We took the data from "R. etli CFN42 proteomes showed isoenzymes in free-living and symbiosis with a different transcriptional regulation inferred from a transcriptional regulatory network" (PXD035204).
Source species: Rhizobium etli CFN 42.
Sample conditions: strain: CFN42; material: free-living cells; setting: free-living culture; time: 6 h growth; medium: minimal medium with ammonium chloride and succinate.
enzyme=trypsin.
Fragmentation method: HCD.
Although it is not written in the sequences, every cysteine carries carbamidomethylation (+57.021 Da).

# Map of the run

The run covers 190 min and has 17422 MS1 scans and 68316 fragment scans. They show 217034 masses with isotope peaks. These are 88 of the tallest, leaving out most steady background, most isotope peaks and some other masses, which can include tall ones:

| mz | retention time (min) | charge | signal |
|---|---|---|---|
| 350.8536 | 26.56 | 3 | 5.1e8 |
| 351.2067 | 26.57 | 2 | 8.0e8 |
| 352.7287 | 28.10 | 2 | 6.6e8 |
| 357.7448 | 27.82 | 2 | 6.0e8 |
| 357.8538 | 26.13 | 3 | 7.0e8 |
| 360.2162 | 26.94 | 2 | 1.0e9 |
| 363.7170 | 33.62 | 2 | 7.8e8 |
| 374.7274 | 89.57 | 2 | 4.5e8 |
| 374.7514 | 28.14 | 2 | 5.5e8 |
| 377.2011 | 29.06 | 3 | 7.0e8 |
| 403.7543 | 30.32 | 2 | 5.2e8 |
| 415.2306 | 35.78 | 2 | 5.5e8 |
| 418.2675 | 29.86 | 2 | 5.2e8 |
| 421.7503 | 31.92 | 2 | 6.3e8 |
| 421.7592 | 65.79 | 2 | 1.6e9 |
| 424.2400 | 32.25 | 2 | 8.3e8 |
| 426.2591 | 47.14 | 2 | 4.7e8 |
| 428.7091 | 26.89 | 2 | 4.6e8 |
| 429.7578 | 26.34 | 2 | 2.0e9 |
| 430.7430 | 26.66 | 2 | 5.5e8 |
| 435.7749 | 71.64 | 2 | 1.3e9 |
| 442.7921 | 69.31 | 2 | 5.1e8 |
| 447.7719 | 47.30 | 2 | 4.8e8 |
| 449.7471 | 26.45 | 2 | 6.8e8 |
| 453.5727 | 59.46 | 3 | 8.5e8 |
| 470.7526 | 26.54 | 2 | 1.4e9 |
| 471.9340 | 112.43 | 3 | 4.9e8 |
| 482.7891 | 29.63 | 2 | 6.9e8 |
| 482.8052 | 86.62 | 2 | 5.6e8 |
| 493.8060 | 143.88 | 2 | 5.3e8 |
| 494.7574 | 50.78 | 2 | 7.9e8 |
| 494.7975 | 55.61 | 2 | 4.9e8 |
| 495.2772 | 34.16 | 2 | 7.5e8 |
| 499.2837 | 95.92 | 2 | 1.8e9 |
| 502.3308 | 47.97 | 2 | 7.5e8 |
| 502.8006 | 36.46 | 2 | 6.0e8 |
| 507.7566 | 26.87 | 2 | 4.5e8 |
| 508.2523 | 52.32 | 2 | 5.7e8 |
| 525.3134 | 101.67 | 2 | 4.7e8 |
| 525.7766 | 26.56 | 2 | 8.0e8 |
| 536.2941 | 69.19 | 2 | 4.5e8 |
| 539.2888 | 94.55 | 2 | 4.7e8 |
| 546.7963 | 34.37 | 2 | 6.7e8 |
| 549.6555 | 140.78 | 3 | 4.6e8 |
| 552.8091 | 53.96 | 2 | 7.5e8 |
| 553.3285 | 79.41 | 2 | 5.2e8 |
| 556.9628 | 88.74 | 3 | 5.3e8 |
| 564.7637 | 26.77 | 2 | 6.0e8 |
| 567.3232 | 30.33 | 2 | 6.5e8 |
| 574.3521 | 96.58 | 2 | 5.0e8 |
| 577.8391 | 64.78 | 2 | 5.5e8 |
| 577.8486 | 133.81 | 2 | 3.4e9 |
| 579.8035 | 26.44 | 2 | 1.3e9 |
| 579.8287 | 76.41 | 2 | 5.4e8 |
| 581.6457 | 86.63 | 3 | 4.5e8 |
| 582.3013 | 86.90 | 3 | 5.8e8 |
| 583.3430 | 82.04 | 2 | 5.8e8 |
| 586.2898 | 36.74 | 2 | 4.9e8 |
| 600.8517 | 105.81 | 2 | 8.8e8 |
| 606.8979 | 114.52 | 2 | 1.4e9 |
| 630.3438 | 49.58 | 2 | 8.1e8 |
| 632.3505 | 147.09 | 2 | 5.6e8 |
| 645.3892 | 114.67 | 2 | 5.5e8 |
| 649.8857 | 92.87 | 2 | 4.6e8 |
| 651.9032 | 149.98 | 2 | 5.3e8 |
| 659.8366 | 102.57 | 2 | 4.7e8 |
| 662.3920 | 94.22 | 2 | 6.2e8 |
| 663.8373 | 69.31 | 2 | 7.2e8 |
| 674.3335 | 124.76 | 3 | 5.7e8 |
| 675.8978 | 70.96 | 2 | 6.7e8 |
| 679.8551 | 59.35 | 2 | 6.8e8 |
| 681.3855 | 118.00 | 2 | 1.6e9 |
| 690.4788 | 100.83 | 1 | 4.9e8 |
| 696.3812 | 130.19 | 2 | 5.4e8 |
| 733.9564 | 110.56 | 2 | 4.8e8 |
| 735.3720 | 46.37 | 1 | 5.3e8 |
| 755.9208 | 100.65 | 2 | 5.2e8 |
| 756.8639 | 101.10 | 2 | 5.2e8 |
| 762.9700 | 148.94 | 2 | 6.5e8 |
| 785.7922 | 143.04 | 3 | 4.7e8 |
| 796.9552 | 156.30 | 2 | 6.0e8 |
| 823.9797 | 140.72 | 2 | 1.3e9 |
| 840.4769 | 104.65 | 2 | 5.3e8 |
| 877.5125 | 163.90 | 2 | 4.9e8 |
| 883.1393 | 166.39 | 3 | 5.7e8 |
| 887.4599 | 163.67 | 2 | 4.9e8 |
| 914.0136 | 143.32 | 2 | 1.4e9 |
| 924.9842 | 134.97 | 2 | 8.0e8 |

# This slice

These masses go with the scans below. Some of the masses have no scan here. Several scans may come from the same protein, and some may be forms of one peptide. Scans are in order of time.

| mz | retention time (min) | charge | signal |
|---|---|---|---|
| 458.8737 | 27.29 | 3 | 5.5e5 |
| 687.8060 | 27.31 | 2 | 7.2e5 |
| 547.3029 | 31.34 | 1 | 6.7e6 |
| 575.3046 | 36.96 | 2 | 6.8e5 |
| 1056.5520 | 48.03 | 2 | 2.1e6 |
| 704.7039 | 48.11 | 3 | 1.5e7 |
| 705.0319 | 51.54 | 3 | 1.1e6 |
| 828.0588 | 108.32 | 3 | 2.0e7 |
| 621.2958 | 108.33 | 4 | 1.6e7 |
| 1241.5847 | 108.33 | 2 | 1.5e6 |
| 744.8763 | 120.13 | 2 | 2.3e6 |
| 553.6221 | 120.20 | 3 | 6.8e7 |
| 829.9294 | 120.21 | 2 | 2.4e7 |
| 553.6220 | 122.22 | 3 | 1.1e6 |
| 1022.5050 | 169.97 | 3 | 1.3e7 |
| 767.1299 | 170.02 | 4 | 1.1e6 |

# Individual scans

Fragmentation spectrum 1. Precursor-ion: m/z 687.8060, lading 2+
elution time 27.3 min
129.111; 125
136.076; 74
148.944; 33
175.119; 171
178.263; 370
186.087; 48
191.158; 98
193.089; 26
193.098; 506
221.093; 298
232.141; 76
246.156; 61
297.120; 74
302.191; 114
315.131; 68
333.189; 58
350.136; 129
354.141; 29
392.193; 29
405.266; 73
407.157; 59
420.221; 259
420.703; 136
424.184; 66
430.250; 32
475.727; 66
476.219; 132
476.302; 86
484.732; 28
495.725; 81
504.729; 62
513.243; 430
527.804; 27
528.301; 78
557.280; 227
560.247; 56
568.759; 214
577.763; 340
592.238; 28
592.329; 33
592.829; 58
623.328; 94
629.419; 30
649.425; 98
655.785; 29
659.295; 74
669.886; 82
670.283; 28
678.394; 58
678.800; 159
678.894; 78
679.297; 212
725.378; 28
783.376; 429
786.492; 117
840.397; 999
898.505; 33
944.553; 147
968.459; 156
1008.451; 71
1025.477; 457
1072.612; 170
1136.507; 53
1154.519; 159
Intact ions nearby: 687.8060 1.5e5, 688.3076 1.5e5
Leading candidate: GYEGQGPEHSSAR - high, 99%
From: 2-oxoglutarate dehydrogenase E1 component (sucA, Q2K3F2)
What each peak is:
- y1 +R, 175.119
- y2 +A, 246.156
- y3 +S, 333.189
- y4 +S, 420.221
- y5 +H, 557.280
- y7 +PE, 783.376
- y7^2+, 392.193
- y8 +G, 840.397
- y8^2+, 420.703
- y9 +Q, 968.459
- y9^2+, 484.732
- y10 +G, 1025.477
- y10^2+, 513.243
- y11 +E, 1154.519
- y11^2+, 577.763
- y12^2+ +Y, 659.295
- b2 +GY, 221.093
- b3 +E, 350.136
- b4 +G, 407.157
- b6 +QG, 592.238
- y9-H2O^2+, 475.727
- y9-NH3^2+, 476.219
- y10-NH3, 1008.451
- y10-NH3^2+, 504.729
- y11-H2O, 1136.507
- y11-H2O^2+, 568.759
- a2, 193.098
- parent-H2O^2+, 678.800
- parent-NH3^2+, 679.297
- GQ internal, 186.087
- EGQ-H2O internal, 297.120
- EGQ internal, 315.131
- EHS internal, 354.141
- imm Y, 136.076

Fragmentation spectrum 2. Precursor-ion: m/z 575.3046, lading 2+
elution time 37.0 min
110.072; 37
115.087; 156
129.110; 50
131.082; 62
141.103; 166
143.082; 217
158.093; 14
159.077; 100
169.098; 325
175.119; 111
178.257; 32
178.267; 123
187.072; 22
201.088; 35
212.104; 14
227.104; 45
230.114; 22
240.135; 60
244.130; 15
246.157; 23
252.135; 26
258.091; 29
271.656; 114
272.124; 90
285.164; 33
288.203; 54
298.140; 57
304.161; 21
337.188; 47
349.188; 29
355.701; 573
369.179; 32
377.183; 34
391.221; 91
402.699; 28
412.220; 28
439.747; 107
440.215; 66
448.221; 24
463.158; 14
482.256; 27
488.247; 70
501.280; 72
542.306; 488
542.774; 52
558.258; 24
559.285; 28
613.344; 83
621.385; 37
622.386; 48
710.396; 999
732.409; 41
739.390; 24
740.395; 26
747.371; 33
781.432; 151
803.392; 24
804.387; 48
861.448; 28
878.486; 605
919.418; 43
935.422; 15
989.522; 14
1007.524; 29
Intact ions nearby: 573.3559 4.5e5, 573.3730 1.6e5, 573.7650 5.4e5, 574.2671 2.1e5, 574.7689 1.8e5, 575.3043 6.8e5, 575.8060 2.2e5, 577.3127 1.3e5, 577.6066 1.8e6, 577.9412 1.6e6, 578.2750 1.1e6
Leading candidate: AAEPAPAPAQAR - high, 99%
From: Translation initiation factor IF-2 (infB, Q2KDZ5)
What each peak is:
- y1 +R, 175.119
- y2 +A, 246.157
- y5 +PAQ, 542.306
- y6 +A, 613.344
- y7 +P, 710.396
- y7^2+, 355.701
- y8 +A, 781.432
- y8^2+, 391.221
- y9 +P, 878.486
- y9^2+, 439.747
- y10 +E, 1007.524
- b2 +AA, 143.082
- b3 +E, 272.124
- b4 +P, 369.179
- b5 +A, 440.215
- y1-NH3, 158.093
- y10-H2O, 989.522
- a2, 115.087
- a3, 244.130
- a5, 412.220
- PA-CO internal, 141.103
- PA internal, 169.098
- AE internal, 201.088
- EP internal, 227.104
- APA internal, 240.135
- AEP internal, 298.140
- PAPA internal, 337.188

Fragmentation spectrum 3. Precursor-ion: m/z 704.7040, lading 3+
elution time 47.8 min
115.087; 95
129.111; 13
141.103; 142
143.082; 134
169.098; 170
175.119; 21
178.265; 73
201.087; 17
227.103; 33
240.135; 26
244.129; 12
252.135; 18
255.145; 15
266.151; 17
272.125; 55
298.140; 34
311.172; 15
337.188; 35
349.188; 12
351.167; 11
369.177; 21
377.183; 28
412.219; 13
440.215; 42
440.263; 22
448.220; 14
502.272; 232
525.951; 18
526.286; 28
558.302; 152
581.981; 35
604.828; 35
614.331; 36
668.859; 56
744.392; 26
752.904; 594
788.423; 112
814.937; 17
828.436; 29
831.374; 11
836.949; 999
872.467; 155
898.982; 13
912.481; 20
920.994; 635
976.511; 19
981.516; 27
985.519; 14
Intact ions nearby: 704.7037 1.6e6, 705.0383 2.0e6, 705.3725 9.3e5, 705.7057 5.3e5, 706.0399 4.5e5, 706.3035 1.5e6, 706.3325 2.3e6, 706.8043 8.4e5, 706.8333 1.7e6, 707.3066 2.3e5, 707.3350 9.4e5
Compared with scan 2, the neutral mass is about 962.50 Da heavier. Recurring here: that scan's b2, b3, b4, b5 and y1. Shifted by that mass, divided by the ion's charge: that scan's y7^2+ to 836.949 (y16^2+ here), y8^2+ to 872.467 (y17^2+ here), y9^2+ to 920.994 (y18^2+ here).
Leading candidate: AAEPAPAPAQARPQQSTPAPR - high, 99%
From: Translation initiation factor IF-2 (infB, Q2KDZ5)
What each peak is:
- y1 +R, 175.119
- y4 +PAP, 440.263
- y9, 981.516
- y11^2+ +AR, 604.828
- y12^2+ +Q, 668.859
- y14^2+ +PA, 752.904
- y15^2+ +A, 788.423
- y16^2+ +P, 836.949
- y17^2+ +A, 872.467
- y18^2+ +P, 920.994
- y18^3+, 614.331
- y19^2+ +E, 985.519
- b2 +AA, 143.082
- b3 +E, 272.125
- b4 +P, 369.177
- b5 +A, 440.215
- y2-NH3, 255.145
- y14-NH3^2+, 744.392
- y16-NH3^2+, 828.436
- y18-NH3^2+, 912.481
- y19-H2O^2+, 976.511
- b4-H2O, 351.167
- a2, 115.087
- a3, 244.129
- a5, 412.219
- PA-CO internal, 141.103
- PA internal, 169.098
- AE internal, 201.087
- EP internal, 227.103
- APA internal, 240.135
- PAP internal, 266.151
- AEP internal, 298.140
- PAPA internal, 337.188

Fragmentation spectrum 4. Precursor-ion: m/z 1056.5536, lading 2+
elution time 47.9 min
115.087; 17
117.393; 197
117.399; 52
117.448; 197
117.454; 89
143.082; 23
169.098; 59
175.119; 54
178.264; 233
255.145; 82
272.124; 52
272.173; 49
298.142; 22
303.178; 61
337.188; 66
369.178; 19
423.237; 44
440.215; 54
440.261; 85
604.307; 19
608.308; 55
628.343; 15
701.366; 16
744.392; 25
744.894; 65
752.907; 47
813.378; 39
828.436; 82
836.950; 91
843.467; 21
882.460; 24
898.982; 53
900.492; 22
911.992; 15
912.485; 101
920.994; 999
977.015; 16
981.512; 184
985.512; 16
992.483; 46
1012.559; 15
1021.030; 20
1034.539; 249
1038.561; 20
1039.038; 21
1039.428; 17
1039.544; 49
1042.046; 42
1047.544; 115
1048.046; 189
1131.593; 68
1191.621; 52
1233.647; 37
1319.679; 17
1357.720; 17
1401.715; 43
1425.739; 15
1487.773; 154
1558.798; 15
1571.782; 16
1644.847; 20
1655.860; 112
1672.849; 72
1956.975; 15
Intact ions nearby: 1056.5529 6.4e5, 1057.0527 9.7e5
Same neutral mass as scan 3, at another charge and at about the same time. Shared peaks include that scan's b5, y1, y4, y9, y14^2+, y16^2+, y18^2+ and y19^2+.
Leading candidate: AAEPAPAPAQARPQQSTPAPR - high, 99%
From: Translation initiation factor IF-2 (infB, Q2KDZ5)
What each peak is:
- y1 +R, 175.119
- y2 +P, 272.173
- y4 +PA, 440.261
- y6 +ST, 628.343
- y9 +PQQ, 981.512
- y14^2+, 752.907
- y16^2+ +PA, 836.950
- y18^2+ +PA, 920.994
- y19^2+ +E, 985.512
- y20^2+ +A, 1021.030
- b2 +AA, 143.082
- b3 +E, 272.124
- b4 +P, 369.178
- b5 +A, 440.215
- b7 +PA, 608.308
- b12, 1131.593
- b16, 1571.782
- b17 +T, 1672.849
- y2-NH3, 255.145
- y4-NH3, 423.237
- y11-NH3, 1191.621
- y12-NH3, 1319.679
- y14-NH3, 1487.773
- y14-NH3^2+, 744.392
- y15-NH3, 1558.798
- y16-NH3, 1655.860
- y16-NH3^2+, 828.436
- y18-H2O^2+, 911.992
- y18-NH3^2+, 912.485
- a2, 115.087
- a17, 1644.847
- parent-H2O^2+, 1047.544
- parent-NH3^2+, 1048.046
- PA internal, 169.098
- AEP internal, 298.142
- PAPA internal, 337.188

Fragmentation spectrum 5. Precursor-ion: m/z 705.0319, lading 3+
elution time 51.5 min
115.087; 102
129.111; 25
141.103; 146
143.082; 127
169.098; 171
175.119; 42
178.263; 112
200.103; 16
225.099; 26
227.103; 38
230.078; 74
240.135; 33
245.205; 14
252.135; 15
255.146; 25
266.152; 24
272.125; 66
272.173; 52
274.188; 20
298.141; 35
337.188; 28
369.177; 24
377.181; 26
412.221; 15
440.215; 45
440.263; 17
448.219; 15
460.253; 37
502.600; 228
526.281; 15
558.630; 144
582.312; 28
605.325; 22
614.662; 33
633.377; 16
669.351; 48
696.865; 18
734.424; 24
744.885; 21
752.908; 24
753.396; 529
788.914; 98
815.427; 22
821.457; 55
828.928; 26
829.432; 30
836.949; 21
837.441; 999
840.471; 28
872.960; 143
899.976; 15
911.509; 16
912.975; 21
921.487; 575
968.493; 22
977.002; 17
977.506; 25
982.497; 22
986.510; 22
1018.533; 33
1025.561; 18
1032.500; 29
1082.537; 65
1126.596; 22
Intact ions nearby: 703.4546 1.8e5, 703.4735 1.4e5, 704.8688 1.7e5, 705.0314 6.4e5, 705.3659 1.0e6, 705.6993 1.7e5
Leading candidate: AAEPAPAPAQARPQQ[+0.9840]STPAPR - low, 50%; AAEPAPAPAQARPQ[+0.9840]QSTPAPR - low, 45%
Too few site-determining ions to place the modification firmly.
From: Translation initiation factor IF-2 (infB, Q2KDZ5)
What each peak is, assuming the first:
- y1 +R, 175.119
- y2 +P, 272.173
- y4 +PA, 440.263
- y9, 982.497
- y11^2+ +AR, 605.325
- y12^2+ +Q, 669.351
- y14^2+ +PA, 753.396
- y15^2+ +A, 788.914
- y16^2+ +P, 837.441
- y17^2+ +A, 872.960
- y18^2+ +P, 921.487
- y18^3+, 614.662
- b2 +AA, 143.082
- b3 +E, 272.125
- b4 +P, 369.177
- b5 +A, 440.215
- y2-NH3, 255.146
- y14-NH3^2+, 744.885
- y16-NH3^2+, 828.928
- y18-NH3^2+, 912.975
- y19-H2O^2+, 977.002
- a2, 115.087
- a5, 412.221
- PA-CO internal, 141.103
- PA internal, 169.098
- AQ internal, 200.103
- EP internal, 227.103
- APA internal, 240.135
- PAP internal, 266.152
- AEP internal, 298.141
- PAPA internal, 337.188
- y16-NH3^2+ iso1, 829.432
- y19-H2O^2+ iso1, 977.506

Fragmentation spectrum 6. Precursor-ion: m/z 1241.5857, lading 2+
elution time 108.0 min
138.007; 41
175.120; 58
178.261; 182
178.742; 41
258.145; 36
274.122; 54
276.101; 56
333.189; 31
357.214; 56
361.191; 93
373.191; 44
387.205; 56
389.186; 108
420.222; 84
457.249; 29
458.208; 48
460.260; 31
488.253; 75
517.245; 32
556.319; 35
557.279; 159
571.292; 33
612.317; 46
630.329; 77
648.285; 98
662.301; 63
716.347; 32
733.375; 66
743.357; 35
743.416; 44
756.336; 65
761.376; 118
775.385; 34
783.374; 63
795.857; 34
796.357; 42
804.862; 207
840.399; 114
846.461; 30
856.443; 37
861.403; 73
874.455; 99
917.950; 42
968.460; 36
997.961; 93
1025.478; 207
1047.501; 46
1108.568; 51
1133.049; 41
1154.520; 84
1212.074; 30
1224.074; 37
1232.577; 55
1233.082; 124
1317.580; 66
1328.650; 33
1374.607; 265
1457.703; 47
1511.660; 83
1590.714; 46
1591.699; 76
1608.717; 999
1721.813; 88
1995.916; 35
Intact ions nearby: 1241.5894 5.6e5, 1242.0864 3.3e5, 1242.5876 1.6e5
Against scan 1, this peptide measures about 1107.56 Da heavier. The peaks in common include that scan's y3, y4, y5, y7, y8, y9, y10 and y11. Moved by the same mass: scan 1's b2 to 1328.650 (b12 here), b3 to 1457.703 (b13 here).
Leading candidate: MSGLVCLLPHGYEGQGPEHSSAR - high, 99%
From: 2-oxoglutarate dehydrogenase E1 component (sucA, Q2K3F2)
What each peak is:
- y1 +R, 175.120
- y3 +SA, 333.189
- y4 +S, 420.222
- y5 +H, 557.279
- y7 +PE, 783.374
- y8 +G, 840.399
- y9 +Q, 968.460
- y10 +G, 1025.478
- y11 +E, 1154.520
- y12 +Y, 1317.580
- y13 +G, 1374.607
- y14 +H, 1511.660
- y14^2+, 756.336
- y15 +P, 1608.717
- y15^2+, 804.862
- y16 +L, 1721.813
- y16^2+, 861.403
- y17^2+ +L, 917.950
- y18^2+ +C, 997.961
- y19^2+ +V, 1047.501
- b3 +MSG, 276.101
- b4 +L, 389.186
- b5 +V, 488.253
- b6 +C, 648.285
- b7 +L, 761.376
- b8 +L, 874.455
- b10 +PH, 1108.568
- b12 +GY, 1328.650
- b13 +E, 1457.703
- y15-H2O, 1590.714
- y15-NH3, 1591.699
- y15-H2O^2+, 795.857
- y15-NH3^2+, 796.357
- b7-H2O, 743.357
- b8-H2O, 856.443
- a4, 361.191
- a5, 460.260
- a7, 733.375
- a8, 846.461
- parent-H2O^2+, 1232.577
- parent-NH3^2+, 1233.082
- SGL internal, 258.145
- CL internal, 274.122
- SGLV internal, 357.214
- LVC internal, 373.191
- CLL internal, 387.205

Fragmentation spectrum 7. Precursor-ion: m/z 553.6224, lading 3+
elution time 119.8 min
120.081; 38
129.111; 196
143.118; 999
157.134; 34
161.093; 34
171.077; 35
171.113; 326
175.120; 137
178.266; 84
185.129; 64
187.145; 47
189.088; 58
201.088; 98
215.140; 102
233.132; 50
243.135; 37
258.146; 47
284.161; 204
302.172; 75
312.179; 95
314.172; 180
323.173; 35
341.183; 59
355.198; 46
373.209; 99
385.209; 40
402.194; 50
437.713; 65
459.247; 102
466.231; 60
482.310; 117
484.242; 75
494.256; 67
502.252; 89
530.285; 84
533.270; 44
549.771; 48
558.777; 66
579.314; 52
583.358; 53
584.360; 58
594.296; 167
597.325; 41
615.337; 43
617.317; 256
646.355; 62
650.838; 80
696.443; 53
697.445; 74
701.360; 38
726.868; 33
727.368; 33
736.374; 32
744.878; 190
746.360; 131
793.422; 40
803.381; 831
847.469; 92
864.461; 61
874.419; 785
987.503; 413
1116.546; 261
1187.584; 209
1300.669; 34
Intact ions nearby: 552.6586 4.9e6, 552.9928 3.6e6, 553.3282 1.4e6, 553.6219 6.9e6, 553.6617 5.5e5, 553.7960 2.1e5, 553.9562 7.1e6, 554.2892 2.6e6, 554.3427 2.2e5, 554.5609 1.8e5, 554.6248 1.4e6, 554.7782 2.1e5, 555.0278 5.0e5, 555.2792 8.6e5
Leading candidate: AVSTLAELAGESAFHR - high, 99%
From: 2-oxoglutarate dehydrogenase E1 component (sucA, Q2K3F2)
What each peak is:
- y1 +R, 175.120
- y2 +H, 312.179
- y3 +F, 459.247
- y4 +A, 530.285
- y5 +S, 617.317
- y6 +E, 746.360
- y7 +G, 803.381
- y7^2+, 402.194
- y8 +A, 874.419
- y8^2+, 437.713
- y9 +L, 987.503
- y9^2+, 494.256
- y10 +E, 1116.546
- y10^2+, 558.777
- y11 +A, 1187.584
- y11^2+, 594.296
- y12 +L, 1300.669
- y12^2+, 650.838
- y13^2+ +T, 701.360
- y14^2+ +S, 744.878
- b2 +AV, 171.113
- b3 +S, 258.146
- y10-H2O^2+, 549.771
- b4-H2O, 341.183
- a2, 143.118
- LA-CO internal, 157.134
- ST-CO internal, 161.093
- ST-H2O internal, 171.077
- LA internal, 185.129
- TL-CO internal, 187.145
- ST internal, 189.088
- AE internal, 201.088
- TL internal, 215.140
- EL internal, 243.135
- STL-H2O internal, 284.161
- STL internal, 302.172
- LAE internal, 314.172
- STLA internal, 373.209
- AELA internal, 385.209
- imm F, 120.081

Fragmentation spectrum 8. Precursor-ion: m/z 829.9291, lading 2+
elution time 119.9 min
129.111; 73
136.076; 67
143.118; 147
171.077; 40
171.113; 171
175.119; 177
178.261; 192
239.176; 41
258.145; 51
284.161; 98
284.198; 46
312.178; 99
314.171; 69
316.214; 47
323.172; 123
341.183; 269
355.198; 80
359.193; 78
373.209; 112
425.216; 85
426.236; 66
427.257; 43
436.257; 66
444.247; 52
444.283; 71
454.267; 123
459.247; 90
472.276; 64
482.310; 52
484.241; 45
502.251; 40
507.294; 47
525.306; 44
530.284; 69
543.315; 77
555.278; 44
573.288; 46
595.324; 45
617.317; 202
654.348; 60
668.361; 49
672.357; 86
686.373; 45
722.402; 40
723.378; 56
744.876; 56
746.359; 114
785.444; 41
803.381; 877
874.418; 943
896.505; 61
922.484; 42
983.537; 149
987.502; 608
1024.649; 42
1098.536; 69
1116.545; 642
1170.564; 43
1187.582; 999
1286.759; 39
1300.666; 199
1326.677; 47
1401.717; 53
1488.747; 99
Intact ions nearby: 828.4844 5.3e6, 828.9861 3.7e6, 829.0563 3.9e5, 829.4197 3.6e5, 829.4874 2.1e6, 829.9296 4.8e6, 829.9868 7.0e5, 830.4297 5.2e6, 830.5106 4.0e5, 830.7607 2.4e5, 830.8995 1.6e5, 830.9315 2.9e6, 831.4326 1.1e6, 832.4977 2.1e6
Same neutral mass as scan 7, at another charge and at about the same time. Shared peaks include that scan's y6, y7, y8, y9, y10, y11, y12 and y14^2+.
Leading candidate: AVSTLAELAGESAFHR - high, 99%
From: 2-oxoglutarate dehydrogenase E1 component (sucA, Q2K3F2)
What each peak is:
- y1 +R, 175.119
- y2 +H, 312.178
- y3 +F, 459.247
- y4 +A, 530.284
- y5 +S, 617.317
- y6 +E, 746.359
- y7 +G, 803.381
- y8 +A, 874.418
- y9 +L, 987.502
- y10 +E, 1116.545
- y11 +A, 1187.582
- y12 +L, 1300.666
- y13 +T, 1401.717
- y14 +S, 1488.747
- y14^2+, 744.876
- b2 +AV, 171.113
- b3 +S, 258.145
- b4 +T, 359.193
- b5 +L, 472.276
- b6 +A, 543.315
- b7 +E, 672.357
- b8 +L, 785.444
- y10-H2O, 1098.536
- y11-NH3, 1170.564
- b4-H2O, 341.183
- b5-H2O, 454.267
- b6-H2O, 525.306
- b7-H2O, 654.348
- a2, 143.118
- a5, 444.283
- LAE internal, 314.171
- STLA internal, 373.209
- LAEL internal, 427.257

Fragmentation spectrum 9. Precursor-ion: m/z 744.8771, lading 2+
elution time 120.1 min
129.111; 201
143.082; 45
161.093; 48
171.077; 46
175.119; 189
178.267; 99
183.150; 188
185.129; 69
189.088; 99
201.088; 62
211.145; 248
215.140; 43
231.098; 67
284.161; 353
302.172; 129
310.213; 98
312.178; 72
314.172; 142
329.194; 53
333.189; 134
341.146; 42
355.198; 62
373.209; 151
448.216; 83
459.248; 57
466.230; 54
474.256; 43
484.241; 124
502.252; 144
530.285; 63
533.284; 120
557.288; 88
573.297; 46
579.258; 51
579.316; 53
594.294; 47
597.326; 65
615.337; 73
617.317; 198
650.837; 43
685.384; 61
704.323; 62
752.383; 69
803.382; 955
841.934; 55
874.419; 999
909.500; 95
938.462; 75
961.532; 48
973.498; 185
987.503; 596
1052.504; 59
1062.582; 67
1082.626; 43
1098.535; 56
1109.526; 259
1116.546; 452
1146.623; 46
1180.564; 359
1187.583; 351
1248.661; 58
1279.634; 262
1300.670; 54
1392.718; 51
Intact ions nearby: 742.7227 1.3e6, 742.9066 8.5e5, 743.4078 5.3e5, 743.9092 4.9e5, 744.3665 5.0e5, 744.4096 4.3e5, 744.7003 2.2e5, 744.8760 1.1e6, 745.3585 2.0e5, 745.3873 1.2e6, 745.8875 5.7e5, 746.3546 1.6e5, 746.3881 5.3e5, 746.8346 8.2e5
Compared with scan 8, this peptide measures about 170.10 Da lighter. Recurring here: scan 8's y4, y5, y7, y8, y9, y10, y11 and y12. Shifted by that mass: that scan's b4 to 189.088 (b2 here), b5 to 302.172 (b3 here), b6 to 373.209 (b4 here), b7 to 502.252 (b5 here), b8 to 615.337 (b6 here).
Leading candidate: STLAELAGESAFHR - high, 99%
From: 2-oxoglutarate dehydrogenase E1 component (sucA, Q2K3F2)
What each peak is:
- y1 +R, 175.119
- y2 +H, 312.178
- y3 +F, 459.248
- y4 +A, 530.285
- y5 +S, 617.317
- y7 +GE, 803.382
- y8 +A, 874.419
- y9 +L, 987.503
- y10 +E, 1116.546
- y11 +A, 1187.583
- y11^2+, 594.294
- y12 +L, 1300.670
- y12^2+, 650.837
- b2 +ST, 189.088
- b3 +L, 302.172
- b4 +A, 373.209
- b5 +E, 502.252
- b6 +L, 615.337
- y10-H2O, 1098.535
- b2-H2O, 171.077
- b3-H2O, 284.161
- b4-H2O, 355.198
- b5-H2O, 484.241
- b6-H2O, 597.326
- a2, 161.093
- a5, 474.256
- LA internal, 185.129
- AE internal, 201.088
- TL internal, 215.140
- LAE internal, 314.172

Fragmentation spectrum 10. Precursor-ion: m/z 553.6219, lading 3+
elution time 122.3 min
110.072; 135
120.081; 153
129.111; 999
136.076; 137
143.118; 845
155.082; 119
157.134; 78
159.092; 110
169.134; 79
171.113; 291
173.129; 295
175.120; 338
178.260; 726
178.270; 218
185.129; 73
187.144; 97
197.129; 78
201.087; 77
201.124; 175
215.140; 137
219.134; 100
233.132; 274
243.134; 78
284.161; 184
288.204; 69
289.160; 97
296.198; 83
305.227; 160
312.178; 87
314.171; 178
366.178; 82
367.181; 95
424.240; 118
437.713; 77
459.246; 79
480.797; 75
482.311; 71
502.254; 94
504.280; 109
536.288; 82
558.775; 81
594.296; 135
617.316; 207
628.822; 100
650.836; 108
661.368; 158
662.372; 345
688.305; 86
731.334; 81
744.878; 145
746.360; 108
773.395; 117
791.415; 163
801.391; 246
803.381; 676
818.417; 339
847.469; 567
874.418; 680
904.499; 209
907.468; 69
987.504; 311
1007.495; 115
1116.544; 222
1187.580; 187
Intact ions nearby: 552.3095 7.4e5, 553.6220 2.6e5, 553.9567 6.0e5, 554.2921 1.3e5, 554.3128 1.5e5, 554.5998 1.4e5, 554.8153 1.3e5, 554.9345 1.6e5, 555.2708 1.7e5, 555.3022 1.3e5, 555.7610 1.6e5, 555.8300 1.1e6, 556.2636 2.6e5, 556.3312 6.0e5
Same neutral mass as scan 8, at another charge, but 2 min later. Shared peaks include that scan's y5, y6, y7, y8, y9, y10, y11 and y14^2+.
Leading candidate: AVSTLAELAGESAFHR - high, 99%
From: 2-oxoglutarate dehydrogenase E1 component (sucA, Q2K3F2)
What each peak is:
- y1 +R, 175.120
- y2 +H, 312.178
- y3 +F, 459.246
- y5 +SA, 617.316
- y6 +E, 746.360
- y7 +G, 803.381
- y8 +A, 874.418
- y8^2+, 437.713
- y9 +L, 987.504
- y10 +E, 1116.544
- y10^2+, 558.775
- y11 +A, 1187.580
- y11^2+, 594.296
- y12^2+ +L, 650.836
- y14^2+ +ST, 744.878
- b2 +AV, 171.113
- a2, 143.118
- LAE internal, 314.171
- imm H, 110.072
- imm F, 120.081

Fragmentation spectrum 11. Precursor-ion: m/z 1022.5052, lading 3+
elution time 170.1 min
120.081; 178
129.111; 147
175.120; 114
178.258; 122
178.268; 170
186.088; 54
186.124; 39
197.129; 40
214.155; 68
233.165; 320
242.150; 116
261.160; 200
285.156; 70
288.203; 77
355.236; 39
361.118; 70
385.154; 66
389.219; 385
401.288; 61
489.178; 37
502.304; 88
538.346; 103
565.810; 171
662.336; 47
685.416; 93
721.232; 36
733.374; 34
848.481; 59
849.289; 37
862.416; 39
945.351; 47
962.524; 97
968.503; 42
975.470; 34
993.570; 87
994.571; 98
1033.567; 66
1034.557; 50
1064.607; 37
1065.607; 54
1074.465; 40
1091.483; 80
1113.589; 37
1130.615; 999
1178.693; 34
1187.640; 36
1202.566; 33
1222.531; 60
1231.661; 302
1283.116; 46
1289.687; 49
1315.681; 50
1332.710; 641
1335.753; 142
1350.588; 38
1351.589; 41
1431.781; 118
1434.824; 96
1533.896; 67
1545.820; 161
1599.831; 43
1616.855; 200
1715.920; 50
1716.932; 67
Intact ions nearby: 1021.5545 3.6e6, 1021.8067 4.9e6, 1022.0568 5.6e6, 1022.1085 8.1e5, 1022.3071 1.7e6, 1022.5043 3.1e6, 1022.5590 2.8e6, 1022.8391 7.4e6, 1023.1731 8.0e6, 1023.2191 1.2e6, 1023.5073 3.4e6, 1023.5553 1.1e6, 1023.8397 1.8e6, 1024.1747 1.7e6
Leading candidate: FLQLCAEDNMQVANVTTPANYFHILR - high, 99%
From: 2-oxoglutarate dehydrogenase E1 component (sucA, Q2K3F2)
What each peak is:
- y1 +R, 175.120
- y2 +L, 288.203
- y3 +I, 401.288
- y4 +H, 538.346
- y5 +F, 685.416
- y6 +Y, 848.481
- y7 +N, 962.524
- y8 +A, 1033.567
- y9 +P, 1130.615
- y9^2+, 565.810
- y10 +T, 1231.661
- y11 +T, 1332.710
- y12 +V, 1431.781
- y13 +N, 1545.820
- y14 +A, 1616.855
- y15 +V, 1715.920
- b2 +FL, 261.160
- b3 +Q, 389.219
- b4 +L, 502.304
- b5 +C, 662.336
- b6 +A, 733.374
- b7 +E, 862.416
- b9 +DN, 1091.483
- b10 +M, 1222.531
- b11 +Q, 1350.588
- y9-NH3, 1113.589
- y11-NH3, 1315.681
- y14-NH3, 1599.831
- b9-NH3, 1074.465
- a2, 233.165
- AN internal, 186.088
- LQ-CO internal, 214.155
- LQ internal, 242.150
- VAN internal, 285.156
- LQL internal, 355.236
- CAE internal, 361.118
- DNMQ internal, 489.178
- imm F, 120.081
- b11 iso1, 1351.589
- y15 iso1, 1716.932

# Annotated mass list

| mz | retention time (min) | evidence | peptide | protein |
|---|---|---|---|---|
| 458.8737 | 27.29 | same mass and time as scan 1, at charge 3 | GYEGQGPEHSSAR | sucA |
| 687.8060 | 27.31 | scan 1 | GYEGQGPEHSSAR | sucA |
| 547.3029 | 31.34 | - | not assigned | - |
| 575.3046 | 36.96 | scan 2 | AAEPAPAPAQAR | infB |
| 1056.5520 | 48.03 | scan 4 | AAEPAPAPAQARPQQSTPAPR | infB |
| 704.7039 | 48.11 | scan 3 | AAEPAPAPAQARPQQSTPAPR | infB |
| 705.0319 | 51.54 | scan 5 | AAEPAPAPAQARPQQ[+0.9840]STPAPR (site uncertain) | infB |
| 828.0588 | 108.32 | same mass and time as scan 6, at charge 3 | MSGLVCLLPHGYEGQGPEHSSAR | sucA |
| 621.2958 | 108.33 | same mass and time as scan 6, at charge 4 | MSGLVCLLPHGYEGQGPEHSSAR | sucA |
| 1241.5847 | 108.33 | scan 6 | MSGLVCLLPHGYEGQGPEHSSAR | sucA |
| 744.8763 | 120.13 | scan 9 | STLAELAGESAFHR | sucA |
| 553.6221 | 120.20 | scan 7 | AVSTLAELAGESAFHR | sucA |
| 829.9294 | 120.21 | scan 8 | AVSTLAELAGESAFHR | sucA |
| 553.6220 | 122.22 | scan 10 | AVSTLAELAGESAFHR | sucA |
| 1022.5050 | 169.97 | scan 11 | FLQLCAEDNMQVANVTTPANYFHILR | sucA |
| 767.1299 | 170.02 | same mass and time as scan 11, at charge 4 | FLQLCAEDNMQVANVTTPANYFHILR | sucA |

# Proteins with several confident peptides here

- Scans 1, 6, 7, 8, 9, 10 and 11: 5 peptides of 2-oxoglutarate dehydrogenase E1 component (sucA, Q2K3F2). These scans cover residues 760-782, 786-811 and 836-851 of its 994 residues.
- Scans 2, 3, 4 and 5: 2 peptides of Translation initiation factor IF-2 (infB, Q2KDZ5). These scans cover residues 71-91 of its 916 residues.